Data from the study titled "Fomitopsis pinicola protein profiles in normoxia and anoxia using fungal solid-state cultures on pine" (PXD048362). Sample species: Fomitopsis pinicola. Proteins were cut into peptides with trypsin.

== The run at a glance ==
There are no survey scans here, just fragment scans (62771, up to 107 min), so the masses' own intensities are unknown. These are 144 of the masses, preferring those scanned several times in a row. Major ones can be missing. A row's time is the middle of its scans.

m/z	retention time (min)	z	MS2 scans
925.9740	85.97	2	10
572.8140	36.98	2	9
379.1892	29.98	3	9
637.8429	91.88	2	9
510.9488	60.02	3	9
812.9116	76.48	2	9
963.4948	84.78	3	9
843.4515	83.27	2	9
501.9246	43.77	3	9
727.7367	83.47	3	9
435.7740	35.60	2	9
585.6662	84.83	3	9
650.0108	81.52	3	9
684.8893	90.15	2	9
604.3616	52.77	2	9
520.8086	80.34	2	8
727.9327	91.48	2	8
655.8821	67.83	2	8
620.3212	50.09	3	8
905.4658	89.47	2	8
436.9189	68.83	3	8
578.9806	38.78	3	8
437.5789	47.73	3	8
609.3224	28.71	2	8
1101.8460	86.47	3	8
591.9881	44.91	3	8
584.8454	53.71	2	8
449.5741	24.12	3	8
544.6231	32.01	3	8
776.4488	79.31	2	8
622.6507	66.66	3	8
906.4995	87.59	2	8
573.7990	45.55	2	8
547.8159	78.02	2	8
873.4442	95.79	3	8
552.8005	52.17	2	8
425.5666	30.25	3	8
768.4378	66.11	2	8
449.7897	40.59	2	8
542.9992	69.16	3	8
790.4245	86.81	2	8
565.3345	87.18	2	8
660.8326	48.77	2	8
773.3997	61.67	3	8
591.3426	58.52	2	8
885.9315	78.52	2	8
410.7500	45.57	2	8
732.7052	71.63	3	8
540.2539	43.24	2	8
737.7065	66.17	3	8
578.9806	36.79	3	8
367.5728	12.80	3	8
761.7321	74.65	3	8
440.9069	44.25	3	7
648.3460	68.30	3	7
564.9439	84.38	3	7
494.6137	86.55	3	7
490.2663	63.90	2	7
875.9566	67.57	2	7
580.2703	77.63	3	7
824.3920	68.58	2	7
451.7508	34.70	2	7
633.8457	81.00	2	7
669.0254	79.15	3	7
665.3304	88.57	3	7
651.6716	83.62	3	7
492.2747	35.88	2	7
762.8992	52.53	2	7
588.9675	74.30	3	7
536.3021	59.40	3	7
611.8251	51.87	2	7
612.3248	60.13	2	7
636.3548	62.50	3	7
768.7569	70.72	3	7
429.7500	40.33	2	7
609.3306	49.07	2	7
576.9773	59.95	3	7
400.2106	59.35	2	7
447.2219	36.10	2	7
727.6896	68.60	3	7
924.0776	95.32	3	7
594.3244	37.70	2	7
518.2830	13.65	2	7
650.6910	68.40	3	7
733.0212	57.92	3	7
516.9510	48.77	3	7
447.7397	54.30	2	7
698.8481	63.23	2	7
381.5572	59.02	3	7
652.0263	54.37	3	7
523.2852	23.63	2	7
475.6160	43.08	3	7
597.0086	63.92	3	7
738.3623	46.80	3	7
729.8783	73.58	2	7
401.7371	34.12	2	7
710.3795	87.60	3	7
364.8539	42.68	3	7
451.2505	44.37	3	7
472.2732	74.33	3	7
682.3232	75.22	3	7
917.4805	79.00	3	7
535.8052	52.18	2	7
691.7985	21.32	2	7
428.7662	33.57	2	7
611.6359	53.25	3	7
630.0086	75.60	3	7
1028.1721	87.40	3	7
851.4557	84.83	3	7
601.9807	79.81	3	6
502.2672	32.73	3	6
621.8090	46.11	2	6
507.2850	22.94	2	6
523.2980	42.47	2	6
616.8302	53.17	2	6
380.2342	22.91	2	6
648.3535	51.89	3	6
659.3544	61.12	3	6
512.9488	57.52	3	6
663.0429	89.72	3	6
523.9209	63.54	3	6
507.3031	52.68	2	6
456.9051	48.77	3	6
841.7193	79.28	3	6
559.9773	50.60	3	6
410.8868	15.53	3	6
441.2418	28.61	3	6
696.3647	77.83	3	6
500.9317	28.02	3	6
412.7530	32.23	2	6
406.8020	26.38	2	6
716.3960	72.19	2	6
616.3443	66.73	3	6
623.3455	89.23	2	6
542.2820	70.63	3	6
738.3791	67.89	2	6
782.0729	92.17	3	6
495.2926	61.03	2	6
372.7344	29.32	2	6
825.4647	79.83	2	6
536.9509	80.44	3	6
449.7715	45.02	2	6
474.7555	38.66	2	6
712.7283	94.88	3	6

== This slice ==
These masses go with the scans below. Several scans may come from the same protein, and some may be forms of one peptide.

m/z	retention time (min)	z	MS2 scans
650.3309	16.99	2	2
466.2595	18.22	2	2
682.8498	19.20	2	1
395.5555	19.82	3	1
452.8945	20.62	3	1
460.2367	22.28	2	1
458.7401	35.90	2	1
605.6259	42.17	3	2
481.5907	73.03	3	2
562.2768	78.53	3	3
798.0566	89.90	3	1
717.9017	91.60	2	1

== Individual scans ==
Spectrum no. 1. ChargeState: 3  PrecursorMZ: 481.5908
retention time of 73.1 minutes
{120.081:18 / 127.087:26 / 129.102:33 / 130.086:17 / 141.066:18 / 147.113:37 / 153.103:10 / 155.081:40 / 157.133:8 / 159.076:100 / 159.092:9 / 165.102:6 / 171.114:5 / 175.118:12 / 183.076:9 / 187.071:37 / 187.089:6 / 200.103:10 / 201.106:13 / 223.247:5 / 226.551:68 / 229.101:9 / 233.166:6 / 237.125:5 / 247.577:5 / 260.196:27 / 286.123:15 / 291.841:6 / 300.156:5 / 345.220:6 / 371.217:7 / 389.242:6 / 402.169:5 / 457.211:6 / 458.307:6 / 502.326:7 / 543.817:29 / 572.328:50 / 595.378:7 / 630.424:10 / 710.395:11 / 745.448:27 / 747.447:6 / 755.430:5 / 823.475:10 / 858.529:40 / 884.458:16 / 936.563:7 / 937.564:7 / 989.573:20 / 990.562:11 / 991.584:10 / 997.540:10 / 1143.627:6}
Matched peaks: 175.118: y1 | 345.220: y3 | 458.307: y4 | 710.395: y6 | 823.475: y7 | 936.563: y8 | 200.103: b2 | 183.076: b2-NH3 | 120.081: imm(F) | 937.564: y8 isotope
Peptide call: AQFC[+57.0215]LLDHLGIR [fairly high]
Source protein: Homoserine acetyltransferase (DAEQUDRAFT_685613, A0A165SW12, Daedalea quercina)
Probable co-eluting peptide: DAIGPMLDKLEIK/3 at m/z 481.60, with 147.113: y1 | 187.071: b2 | 260.196: y2 | 300.156: b3 | 389.242: y3 | 502.326: y4 | 745.448: y6 | 858.529: y7 | 989.573: y8

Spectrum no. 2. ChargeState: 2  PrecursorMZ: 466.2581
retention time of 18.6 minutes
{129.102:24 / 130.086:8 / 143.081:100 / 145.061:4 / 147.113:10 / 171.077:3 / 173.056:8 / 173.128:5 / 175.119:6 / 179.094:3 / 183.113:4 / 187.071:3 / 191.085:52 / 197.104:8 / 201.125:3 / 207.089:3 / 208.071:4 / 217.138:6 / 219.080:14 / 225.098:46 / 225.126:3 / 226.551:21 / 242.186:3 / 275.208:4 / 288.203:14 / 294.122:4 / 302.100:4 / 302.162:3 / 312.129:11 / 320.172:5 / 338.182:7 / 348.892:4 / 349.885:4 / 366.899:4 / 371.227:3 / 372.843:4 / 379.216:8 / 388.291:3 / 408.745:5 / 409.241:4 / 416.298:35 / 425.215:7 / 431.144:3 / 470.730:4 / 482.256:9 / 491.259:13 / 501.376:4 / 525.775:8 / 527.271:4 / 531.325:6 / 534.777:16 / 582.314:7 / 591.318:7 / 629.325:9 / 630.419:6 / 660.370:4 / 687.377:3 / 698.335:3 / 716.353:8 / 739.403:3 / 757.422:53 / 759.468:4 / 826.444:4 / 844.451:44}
Matched peaks: 147.113: y1 | 275.208: y2 | 388.291: y3 | 501.376: y4 | 630.419: y5 | 759.468: y6 | 408.745: y7++ | 173.056: b2 | 302.100: b3 | 431.144: b4 | 129.102: y1-H2O | 130.086: y1-NH3 | 371.227: y6-H2O++ | 145.061: a2
Peptide call: DGEELLKK [fairly high]
Source protein: Adenosine kinase (FOMPIDRAFT_1024210, S8E7N0, Fomitopsis schrenkii)
Probable co-eluting peptide: SMISHSPEDLRK/3 at m/z 467.24, with 219.080: b2 | 416.298: y3 | 531.325: y4 | 660.370: y5 | 757.422: y6 | 844.451: y7

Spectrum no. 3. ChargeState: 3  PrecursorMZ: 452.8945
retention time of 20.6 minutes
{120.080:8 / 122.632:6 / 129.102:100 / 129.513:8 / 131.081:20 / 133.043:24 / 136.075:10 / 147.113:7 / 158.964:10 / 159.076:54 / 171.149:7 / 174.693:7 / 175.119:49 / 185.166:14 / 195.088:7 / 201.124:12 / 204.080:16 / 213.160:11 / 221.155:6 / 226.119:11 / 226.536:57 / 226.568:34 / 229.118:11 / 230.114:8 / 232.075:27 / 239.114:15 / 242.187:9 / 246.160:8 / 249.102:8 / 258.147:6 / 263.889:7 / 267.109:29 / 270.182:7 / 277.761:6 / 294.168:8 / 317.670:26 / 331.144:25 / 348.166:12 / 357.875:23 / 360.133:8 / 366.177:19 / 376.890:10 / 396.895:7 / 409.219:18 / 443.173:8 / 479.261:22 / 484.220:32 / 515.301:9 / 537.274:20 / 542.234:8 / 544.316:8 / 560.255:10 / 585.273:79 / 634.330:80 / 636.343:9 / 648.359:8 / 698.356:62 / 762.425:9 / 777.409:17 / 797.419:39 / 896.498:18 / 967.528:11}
Matched peaks: 175.119: y1 | 484.220: y4 | 585.273: y5 | 698.356: y6 | 797.419: y7 | 896.498: y8 | 967.528: y9 | 159.076: b2 | 230.114: b3 | 560.255: b6 | 443.173: b5-H2O | 542.234: b6-H2O | 131.081: a2 | 270.182: int AVV | 331.144: int C[+57.0215]AV | 360.133: int GAC[+57.0215]A | 133.043: imm(C(cam))
Peptide call: TGAC[+57.0215]AVVITGHDR [high]
Source protein: Adenosine kinase (FOMPIDRAFT_1024210, S8E7N0, Fomitopsis schrenkii)
Probable co-eluting peptide: HEVLLKPQYAR/3 at m/z 451.93, with 267.109: b2 | 366.177: b3 | 409.219: y3 | 479.261: b4 | 537.274: y4 | 634.330: y5 | 762.425: y6

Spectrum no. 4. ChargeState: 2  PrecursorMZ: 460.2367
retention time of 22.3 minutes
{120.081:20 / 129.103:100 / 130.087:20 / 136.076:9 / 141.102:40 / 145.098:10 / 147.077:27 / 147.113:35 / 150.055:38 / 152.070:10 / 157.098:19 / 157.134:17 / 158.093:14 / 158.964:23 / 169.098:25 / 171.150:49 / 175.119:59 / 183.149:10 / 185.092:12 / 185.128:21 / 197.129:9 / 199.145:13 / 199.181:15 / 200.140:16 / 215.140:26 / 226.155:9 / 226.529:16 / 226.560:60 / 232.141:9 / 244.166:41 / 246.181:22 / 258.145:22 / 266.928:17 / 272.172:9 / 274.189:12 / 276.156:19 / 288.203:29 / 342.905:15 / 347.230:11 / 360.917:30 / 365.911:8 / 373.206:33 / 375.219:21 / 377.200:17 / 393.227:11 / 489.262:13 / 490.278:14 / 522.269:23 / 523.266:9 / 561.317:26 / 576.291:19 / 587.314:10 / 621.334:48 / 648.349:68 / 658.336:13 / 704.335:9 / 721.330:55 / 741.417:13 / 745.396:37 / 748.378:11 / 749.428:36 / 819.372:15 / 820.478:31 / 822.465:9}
Matched peaks: 175.119: y1 | 377.200: y3 | 490.278: y4 | 561.317: y5 | 648.349: y6 | 745.396: y7 | 373.206: y7++ | 158.093: y1-NH3 | 147.077: a2
Peptide call: SSPSAIAMR [high]
Source protein: Homoserine acetyltransferase (DAEQUDRAFT_685613, A0A165SW12, Daedalea quercina)

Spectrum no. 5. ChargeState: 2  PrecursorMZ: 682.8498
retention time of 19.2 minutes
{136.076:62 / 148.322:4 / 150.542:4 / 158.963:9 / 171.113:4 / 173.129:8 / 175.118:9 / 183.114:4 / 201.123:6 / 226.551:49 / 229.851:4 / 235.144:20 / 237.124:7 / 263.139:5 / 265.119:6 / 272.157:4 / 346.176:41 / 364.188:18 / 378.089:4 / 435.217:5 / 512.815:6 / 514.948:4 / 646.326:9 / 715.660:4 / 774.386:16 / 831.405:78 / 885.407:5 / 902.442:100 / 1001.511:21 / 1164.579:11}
Matched peaks: 175.118: y1 | 646.326: y6 | 774.386: y8 | 831.405: y9 | 902.442: y10 | 1001.511: y11 | 1164.579: y12 | 201.123: b2 | 364.188: b3 | 183.114: b2-H2O | 346.176: b3-H2O | 173.129: a2 | 171.113: int VA | 235.144: int YV-CO | 237.124: int TY-CO | 263.139: int YV | 265.119: int TY | 136.076: imm(Y)
Peptide call: VTYVAGGASQNAAR [high]
Source protein: Adenosine kinase (FOMPIDRAFT_1024210, S8E7N0, Fomitopsis schrenkii)

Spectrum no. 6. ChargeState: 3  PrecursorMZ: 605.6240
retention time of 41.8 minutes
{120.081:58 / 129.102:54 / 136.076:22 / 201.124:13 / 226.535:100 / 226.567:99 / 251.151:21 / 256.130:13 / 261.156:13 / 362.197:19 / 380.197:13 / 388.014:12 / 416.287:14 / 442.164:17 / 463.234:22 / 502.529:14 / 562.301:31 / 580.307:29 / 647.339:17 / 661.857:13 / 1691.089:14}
Matched peaks: 261.156: y2 | 362.197: y3 | 647.339: y6 | 251.151: b2 | 380.197: b3 | 580.307: b5 | 129.102: y1-H2O | 463.234: b4-H2O | 562.301: b5-H2O | 120.081: imm(F)
Peptide call: HLETVPDNDFEGVTNK [fairly high]
Source protein: W2 domain-containing protein (FOMPIDRAFT_1021680, S8EL27, Fomitopsis schrenkii)

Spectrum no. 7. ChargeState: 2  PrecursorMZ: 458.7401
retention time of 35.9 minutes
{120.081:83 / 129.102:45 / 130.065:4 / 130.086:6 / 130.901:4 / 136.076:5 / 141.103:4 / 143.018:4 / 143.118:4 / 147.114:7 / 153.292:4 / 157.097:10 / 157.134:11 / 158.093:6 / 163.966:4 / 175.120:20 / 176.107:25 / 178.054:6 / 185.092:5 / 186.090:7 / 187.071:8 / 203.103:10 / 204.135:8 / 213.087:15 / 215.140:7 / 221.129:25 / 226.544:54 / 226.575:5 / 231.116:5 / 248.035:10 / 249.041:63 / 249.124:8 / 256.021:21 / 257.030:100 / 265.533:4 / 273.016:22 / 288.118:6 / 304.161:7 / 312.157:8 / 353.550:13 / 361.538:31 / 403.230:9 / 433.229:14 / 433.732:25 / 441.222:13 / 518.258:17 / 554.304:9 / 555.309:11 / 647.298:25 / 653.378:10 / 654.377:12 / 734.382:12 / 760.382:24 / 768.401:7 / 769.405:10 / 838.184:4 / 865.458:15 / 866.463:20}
Matched peaks: 175.120: y1 | 304.161: y2 | 403.230: y3 | 518.258: y4 | 647.298: y5 | 760.382: y6 | 157.097: b2 | 158.093: y1-NH3 | 129.102: a2
Peptide call: GVLEDVER [high]
Source protein: DUF155 domain-containing protein (FOMPIDRAFT_1023730, S8FGT2, Fomitopsis schrenkii)
Probable co-eluting peptide: FTEGAPDVLHER/3 at m/z 457.56, with 249.124: b2 | 441.222: y3 | 554.304: y4 | 768.401: y6 | 865.458: y7

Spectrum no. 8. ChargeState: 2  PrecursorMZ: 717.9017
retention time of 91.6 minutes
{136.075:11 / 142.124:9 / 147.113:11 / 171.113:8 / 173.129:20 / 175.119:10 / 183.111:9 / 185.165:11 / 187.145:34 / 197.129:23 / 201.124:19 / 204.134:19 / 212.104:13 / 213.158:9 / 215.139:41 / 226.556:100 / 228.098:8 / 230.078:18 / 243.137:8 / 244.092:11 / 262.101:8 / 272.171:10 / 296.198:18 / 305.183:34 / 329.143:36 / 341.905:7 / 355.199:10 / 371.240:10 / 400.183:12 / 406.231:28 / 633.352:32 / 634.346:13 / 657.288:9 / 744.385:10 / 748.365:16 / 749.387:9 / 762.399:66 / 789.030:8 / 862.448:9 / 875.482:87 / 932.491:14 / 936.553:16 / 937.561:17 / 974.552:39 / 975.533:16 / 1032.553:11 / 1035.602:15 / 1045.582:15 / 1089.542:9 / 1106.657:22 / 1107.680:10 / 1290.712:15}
Matched peaks: 175.119: y1 | 936.553: y8 | 1106.657: y10 | 230.078: b2 | 329.143: b3 | 400.183: b4 | 937.561: y8 isotope
Peptide call: NDVAVTVVTTIFR [fairly high]
Source protein: W2 domain-containing protein (FOMPIDRAFT_1021680, S8EL27, Fomitopsis schrenkii)

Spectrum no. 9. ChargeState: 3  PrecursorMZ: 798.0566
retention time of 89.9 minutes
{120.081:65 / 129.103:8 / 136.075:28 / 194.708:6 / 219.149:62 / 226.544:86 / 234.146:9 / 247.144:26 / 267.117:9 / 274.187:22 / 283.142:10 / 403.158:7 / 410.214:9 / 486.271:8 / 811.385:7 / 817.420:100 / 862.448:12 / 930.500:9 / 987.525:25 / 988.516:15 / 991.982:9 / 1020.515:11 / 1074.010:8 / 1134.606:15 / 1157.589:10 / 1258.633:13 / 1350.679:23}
Matched peaks: 234.146: y2 | 1020.515: y10 | 1157.589: y11 | 1258.633: y12 | 991.982: y18++ | 247.144: b2 | 410.214: b3 | 129.103: y1-H2O | 219.149: a2 | 120.081: imm(F) | 136.075: imm(Y)
Peptide call: VFYMEGFFLTHGSESALELSK [fairly high]
Source protein: Adenosine kinase (FOMPIDRAFT_1024210, S8E7N0, Fomitopsis schrenkii)
Probable co-eluting peptide: FVSEFGIPSFPDVR/2 at m/z 798.91, with 274.187: y2 | 486.271: y4 | 817.420: y7 | 987.525: y9 | 1134.606: y10 | 1350.679: y12

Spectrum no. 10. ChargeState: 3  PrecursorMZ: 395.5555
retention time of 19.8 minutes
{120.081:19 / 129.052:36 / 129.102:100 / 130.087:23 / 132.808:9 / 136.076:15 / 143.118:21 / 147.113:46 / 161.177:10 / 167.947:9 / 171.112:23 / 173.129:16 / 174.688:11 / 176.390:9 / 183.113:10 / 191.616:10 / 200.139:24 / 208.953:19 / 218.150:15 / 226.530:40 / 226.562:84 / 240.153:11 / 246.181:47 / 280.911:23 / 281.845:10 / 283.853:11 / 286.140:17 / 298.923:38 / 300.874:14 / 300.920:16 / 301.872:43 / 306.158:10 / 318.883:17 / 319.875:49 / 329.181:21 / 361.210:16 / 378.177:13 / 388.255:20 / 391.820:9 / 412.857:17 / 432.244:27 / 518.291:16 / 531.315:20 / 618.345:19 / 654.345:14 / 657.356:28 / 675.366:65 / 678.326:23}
Matched peaks: 147.113: y1 | 246.181: y2 | 361.210: y3 | 432.244: y4 | 531.315: y5 | 200.139: b2 | 329.181: b3 | 654.345: b6 | 129.102: y1-H2O | 130.087: y1-NH3 | 183.113: b2-NH3 | 286.140: int VAD
Peptide call: AKEPVEVADVK [high]
Source protein: W2 domain-containing protein (FOMPIDRAFT_1021680, S8EL27, Fomitopsis schrenkii)

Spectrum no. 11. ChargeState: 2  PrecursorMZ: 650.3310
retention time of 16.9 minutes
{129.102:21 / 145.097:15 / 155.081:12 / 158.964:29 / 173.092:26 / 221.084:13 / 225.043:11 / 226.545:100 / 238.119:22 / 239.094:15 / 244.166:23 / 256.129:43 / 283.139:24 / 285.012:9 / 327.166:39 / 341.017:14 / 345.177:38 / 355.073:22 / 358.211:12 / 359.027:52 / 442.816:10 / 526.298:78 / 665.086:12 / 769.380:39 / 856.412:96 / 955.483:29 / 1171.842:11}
Matched peaks: 244.166: y2 | 358.211: y3 | 526.298: y5 | 769.380: y8 | 856.412: y9 | 955.483: y10 | 173.092: b2 | 345.177: b4 | 129.102: y1-H2O | 155.081: b2-H2O | 256.129: b3-H2O | 327.166: b4-H2O | 145.097: a2 | 283.139: int PAN
Peptide call: ATTAVSGADPANPK [high]
Source protein: Adenosine kinase (FOMPIDRAFT_1024210, S8E7N0, Fomitopsis schrenkii)

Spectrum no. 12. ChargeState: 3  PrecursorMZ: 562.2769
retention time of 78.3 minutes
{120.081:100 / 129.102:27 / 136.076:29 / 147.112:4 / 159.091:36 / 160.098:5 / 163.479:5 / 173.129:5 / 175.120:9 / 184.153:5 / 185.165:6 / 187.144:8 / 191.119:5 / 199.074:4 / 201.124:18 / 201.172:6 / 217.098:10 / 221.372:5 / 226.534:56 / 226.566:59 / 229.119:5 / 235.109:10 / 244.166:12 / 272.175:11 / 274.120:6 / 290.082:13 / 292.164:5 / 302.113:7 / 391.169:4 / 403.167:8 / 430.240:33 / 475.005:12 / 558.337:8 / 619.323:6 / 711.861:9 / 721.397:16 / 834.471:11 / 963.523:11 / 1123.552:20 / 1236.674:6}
Matched peaks: 175.120: y1 | 430.240: y4 | 558.337: y5 | 721.397: y6 | 963.523: y8 | 1123.552: y9 | 711.861: y11++ | 235.109: a2 | 274.120: int LC[+57.0215] | 290.082: int C[+57.0215]E | 292.164: int YK | 302.113: int DW | 120.081: imm(F) | 136.076: imm(Y) | 159.091: imm(W)
Peptide call: FDWLC[+57.0215]ELYKPASR [high]
Source protein: Obg-like ATPase 1 (DAEQUDRAFT_715835, A0A165MMD1, Daedalea quercina)

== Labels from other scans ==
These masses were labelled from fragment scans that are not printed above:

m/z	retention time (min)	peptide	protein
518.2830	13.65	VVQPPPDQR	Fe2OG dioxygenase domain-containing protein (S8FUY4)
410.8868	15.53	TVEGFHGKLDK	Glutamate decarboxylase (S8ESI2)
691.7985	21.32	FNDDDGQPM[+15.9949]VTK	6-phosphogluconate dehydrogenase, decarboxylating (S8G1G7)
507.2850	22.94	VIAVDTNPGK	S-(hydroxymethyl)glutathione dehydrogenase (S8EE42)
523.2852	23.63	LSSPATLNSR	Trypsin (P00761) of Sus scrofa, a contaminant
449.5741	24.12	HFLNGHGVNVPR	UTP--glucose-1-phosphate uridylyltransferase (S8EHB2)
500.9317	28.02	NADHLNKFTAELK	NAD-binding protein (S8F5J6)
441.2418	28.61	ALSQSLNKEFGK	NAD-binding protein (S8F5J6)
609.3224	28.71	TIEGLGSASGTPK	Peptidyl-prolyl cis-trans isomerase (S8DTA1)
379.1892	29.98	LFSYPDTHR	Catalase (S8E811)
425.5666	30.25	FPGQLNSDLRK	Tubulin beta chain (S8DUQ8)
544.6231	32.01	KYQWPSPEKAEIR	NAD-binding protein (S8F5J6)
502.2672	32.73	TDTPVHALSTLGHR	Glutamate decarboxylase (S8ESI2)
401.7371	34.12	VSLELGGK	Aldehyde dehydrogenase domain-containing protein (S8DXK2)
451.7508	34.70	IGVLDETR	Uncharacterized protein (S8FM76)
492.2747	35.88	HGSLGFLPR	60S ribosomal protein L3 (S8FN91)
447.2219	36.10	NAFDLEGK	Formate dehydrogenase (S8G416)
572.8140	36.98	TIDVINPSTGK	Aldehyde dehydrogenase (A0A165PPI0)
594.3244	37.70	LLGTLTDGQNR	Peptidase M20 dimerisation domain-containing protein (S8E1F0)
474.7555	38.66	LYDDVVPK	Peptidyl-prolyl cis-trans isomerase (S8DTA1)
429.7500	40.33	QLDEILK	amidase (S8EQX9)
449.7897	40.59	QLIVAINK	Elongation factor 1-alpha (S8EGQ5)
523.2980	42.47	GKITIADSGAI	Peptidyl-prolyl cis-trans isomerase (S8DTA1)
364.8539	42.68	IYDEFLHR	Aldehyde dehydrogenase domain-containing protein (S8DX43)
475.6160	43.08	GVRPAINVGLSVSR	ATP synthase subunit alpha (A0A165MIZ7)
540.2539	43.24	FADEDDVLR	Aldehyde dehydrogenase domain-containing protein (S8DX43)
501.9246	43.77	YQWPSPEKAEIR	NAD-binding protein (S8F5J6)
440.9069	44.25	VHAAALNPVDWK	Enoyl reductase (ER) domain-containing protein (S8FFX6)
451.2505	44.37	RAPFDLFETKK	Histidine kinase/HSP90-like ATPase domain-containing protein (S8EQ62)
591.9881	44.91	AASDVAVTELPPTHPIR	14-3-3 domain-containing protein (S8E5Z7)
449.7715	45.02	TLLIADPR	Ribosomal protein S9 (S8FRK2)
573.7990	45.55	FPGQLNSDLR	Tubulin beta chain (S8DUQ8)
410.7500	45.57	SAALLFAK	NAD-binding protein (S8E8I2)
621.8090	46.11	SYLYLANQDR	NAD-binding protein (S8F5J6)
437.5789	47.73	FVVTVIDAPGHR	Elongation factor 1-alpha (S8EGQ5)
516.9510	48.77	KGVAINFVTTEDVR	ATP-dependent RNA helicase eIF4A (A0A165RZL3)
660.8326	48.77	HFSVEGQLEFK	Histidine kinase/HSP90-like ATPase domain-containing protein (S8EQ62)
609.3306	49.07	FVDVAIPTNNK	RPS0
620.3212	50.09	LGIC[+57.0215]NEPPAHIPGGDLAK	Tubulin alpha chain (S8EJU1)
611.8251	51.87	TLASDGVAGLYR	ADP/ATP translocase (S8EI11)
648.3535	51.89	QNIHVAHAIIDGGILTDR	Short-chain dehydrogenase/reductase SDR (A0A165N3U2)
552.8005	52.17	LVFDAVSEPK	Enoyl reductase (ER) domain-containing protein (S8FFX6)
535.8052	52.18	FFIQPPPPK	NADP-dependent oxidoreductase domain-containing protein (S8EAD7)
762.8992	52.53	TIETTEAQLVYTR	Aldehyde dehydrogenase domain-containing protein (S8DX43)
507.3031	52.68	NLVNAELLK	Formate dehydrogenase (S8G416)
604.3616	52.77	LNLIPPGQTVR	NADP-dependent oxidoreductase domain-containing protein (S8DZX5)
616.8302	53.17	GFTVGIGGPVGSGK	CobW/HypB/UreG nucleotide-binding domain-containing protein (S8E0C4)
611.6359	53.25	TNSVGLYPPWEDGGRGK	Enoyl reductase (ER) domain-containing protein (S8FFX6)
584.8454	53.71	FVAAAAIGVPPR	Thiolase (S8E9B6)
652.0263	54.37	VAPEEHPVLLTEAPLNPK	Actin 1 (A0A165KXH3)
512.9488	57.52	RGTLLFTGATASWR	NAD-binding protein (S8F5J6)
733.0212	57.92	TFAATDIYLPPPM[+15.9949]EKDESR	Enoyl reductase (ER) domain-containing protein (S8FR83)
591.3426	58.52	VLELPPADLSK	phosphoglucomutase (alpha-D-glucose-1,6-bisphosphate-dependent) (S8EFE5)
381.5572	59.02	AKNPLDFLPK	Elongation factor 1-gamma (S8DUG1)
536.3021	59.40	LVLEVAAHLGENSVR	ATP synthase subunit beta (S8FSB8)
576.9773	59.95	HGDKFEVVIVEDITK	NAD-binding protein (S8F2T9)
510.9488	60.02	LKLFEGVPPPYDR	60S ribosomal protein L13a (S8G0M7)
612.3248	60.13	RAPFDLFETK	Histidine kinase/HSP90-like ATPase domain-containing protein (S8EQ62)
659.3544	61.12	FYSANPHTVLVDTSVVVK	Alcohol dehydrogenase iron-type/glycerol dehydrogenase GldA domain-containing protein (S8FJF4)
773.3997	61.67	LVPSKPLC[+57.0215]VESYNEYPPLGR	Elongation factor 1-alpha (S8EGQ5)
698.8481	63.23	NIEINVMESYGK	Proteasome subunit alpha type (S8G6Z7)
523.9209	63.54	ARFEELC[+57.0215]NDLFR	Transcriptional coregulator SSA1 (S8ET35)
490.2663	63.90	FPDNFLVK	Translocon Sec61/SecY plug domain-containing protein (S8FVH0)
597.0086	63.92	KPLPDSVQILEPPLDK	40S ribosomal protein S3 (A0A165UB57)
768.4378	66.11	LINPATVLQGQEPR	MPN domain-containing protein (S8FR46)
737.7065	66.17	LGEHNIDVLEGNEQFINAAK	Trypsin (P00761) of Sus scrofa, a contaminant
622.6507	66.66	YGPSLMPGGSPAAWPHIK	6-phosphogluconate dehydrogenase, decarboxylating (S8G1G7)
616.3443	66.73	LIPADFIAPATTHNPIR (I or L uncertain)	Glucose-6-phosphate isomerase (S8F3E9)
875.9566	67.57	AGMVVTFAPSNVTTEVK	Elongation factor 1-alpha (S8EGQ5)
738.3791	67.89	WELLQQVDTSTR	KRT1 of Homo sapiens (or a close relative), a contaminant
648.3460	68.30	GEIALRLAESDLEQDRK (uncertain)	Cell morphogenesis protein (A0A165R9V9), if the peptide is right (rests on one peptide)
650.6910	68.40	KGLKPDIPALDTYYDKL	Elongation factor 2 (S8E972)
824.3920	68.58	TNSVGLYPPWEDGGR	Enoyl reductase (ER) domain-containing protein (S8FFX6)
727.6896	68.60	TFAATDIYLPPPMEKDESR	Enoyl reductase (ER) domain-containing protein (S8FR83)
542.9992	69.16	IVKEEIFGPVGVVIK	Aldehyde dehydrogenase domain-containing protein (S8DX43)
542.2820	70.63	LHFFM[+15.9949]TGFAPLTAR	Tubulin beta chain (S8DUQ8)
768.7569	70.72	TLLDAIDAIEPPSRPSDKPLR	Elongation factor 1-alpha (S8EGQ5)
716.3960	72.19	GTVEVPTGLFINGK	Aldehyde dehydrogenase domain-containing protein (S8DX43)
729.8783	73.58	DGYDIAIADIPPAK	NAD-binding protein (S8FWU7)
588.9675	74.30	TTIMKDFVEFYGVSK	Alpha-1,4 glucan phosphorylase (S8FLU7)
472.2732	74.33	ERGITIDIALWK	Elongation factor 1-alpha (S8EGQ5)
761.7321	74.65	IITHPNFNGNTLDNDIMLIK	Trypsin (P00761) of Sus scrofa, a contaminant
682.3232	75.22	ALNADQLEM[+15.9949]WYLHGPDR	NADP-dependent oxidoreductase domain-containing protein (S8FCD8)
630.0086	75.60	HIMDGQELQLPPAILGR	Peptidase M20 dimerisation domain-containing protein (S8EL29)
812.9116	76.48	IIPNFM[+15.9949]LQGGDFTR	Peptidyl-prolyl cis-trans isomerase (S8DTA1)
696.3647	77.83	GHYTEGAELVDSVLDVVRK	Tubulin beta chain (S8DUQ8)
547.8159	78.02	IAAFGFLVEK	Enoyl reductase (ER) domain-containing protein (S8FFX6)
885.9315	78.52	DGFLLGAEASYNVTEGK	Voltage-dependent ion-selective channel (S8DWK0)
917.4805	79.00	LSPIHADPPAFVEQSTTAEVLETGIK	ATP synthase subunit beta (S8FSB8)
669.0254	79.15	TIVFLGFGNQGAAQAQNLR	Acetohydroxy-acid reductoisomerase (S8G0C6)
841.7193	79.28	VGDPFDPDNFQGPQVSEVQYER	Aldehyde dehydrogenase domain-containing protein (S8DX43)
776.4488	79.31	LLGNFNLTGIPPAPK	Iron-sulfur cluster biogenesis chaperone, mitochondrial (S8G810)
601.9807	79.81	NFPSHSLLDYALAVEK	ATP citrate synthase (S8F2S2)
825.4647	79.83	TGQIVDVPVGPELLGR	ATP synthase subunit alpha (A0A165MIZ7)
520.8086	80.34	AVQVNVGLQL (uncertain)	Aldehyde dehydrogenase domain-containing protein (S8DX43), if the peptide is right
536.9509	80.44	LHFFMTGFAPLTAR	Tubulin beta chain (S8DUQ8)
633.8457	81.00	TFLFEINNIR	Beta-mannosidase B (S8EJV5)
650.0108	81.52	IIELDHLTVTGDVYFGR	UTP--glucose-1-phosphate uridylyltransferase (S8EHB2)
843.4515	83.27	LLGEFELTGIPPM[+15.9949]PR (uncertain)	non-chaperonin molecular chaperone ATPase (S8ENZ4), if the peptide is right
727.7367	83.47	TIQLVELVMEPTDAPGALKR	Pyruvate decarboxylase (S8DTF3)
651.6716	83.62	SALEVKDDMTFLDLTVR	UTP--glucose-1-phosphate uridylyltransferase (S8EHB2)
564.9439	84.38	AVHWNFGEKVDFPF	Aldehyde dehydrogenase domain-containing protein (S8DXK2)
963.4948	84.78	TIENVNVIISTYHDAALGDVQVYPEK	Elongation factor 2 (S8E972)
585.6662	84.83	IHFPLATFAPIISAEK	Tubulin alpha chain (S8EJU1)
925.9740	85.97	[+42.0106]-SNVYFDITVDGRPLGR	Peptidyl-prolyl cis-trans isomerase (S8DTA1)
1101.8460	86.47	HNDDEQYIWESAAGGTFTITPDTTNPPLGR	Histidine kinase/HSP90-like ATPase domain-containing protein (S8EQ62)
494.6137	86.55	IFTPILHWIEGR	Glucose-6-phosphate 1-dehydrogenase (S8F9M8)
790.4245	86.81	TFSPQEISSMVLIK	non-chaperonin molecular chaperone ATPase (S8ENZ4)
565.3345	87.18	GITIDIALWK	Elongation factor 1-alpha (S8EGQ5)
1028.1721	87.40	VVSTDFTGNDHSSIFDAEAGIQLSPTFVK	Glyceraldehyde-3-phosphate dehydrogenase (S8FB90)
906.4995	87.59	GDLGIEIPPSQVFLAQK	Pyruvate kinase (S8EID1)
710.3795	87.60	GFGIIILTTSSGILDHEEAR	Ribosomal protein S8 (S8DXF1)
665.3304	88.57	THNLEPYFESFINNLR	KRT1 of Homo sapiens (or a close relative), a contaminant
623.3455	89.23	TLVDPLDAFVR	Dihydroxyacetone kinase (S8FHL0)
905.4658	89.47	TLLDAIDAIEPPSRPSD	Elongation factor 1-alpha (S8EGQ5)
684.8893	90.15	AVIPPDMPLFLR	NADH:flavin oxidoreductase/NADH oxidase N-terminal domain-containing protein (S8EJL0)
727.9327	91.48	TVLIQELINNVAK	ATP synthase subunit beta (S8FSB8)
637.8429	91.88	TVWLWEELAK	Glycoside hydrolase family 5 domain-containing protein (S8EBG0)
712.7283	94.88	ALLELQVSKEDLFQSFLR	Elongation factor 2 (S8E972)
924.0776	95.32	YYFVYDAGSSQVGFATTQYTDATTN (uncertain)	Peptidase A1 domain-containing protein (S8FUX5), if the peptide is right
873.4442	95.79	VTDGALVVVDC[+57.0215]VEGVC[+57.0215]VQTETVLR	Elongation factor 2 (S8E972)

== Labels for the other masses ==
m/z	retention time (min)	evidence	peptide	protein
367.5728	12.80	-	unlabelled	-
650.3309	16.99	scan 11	ATTAVSGADPANPK	Adenosine kinase (S8E7N0)
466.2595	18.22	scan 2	DGEELLKK	Adenosine kinase (S8E7N0)
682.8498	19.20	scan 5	VTYVAGGASQNAAR	Adenosine kinase (S8E7N0)
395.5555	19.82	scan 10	AKEPVEVADVK	W2 domain-containing protein (S8EL27)
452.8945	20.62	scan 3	TGAC[+57.0215]AVVITGHDR	Adenosine kinase (S8E7N0)
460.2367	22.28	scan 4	SSPSAIAMR	Homoserine acetyltransferase (A0A165SW12)
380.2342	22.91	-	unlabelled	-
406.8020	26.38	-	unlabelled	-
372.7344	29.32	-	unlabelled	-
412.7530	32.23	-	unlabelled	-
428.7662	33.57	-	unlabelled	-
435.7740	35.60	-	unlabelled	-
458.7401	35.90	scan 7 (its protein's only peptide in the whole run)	GVLEDVER	DUF155 domain-containing protein (S8FGT2) (rests on one peptide)
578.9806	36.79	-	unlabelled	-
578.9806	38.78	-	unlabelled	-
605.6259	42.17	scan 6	HLETVPDNDFEGVTNK	W2 domain-containing protein (S8EL27)
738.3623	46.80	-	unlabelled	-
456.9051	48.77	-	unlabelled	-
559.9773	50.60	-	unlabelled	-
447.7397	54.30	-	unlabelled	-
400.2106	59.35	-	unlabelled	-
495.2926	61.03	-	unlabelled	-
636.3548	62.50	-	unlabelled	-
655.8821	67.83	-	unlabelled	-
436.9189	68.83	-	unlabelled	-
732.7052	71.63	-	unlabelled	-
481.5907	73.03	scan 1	AQFC[+57.0215]LLDHLGIR	Homoserine acetyltransferase (A0A165SW12)
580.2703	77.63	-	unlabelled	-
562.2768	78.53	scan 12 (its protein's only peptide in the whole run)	FDWLC[+57.0215]ELYKPASR	Obg-like ATPase 1 (A0A165MMD1) (rests on one peptide)
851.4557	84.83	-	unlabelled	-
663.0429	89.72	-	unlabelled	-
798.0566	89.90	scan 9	VFYMEGFFLTHGSESALELSK	Adenosine kinase (S8E7N0)
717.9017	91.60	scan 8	NDVAVTVVTTIFR	W2 domain-containing protein (S8EL27)
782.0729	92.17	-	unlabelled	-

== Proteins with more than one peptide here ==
- Scans 1 and 4: 2 peptides of Homoserine acetyltransferase (DAEQUDRAFT_685613, A0A165SW12, Daedalea quercina). These scans cover residues 219-230 and 268-276 of its 526 residues.
- Scans 2, 3, 5, 9 and 11: 5 peptides of Adenosine kinase (FOMPIDRAFT_1024210, S8E7N0, Fomitopsis schrenkii). These scans cover residues 20-27, 55-68, 115-127, 158-178 and 265-278 of its 345 residues.
- Scans 6, 8 and 10: 3 peptides of W2 domain-containing protein (FOMPIDRAFT_1021680, S8EL27, Fomitopsis schrenkii). These scans cover residues 42-57, 105-115 and 187-199 of its 421 residues.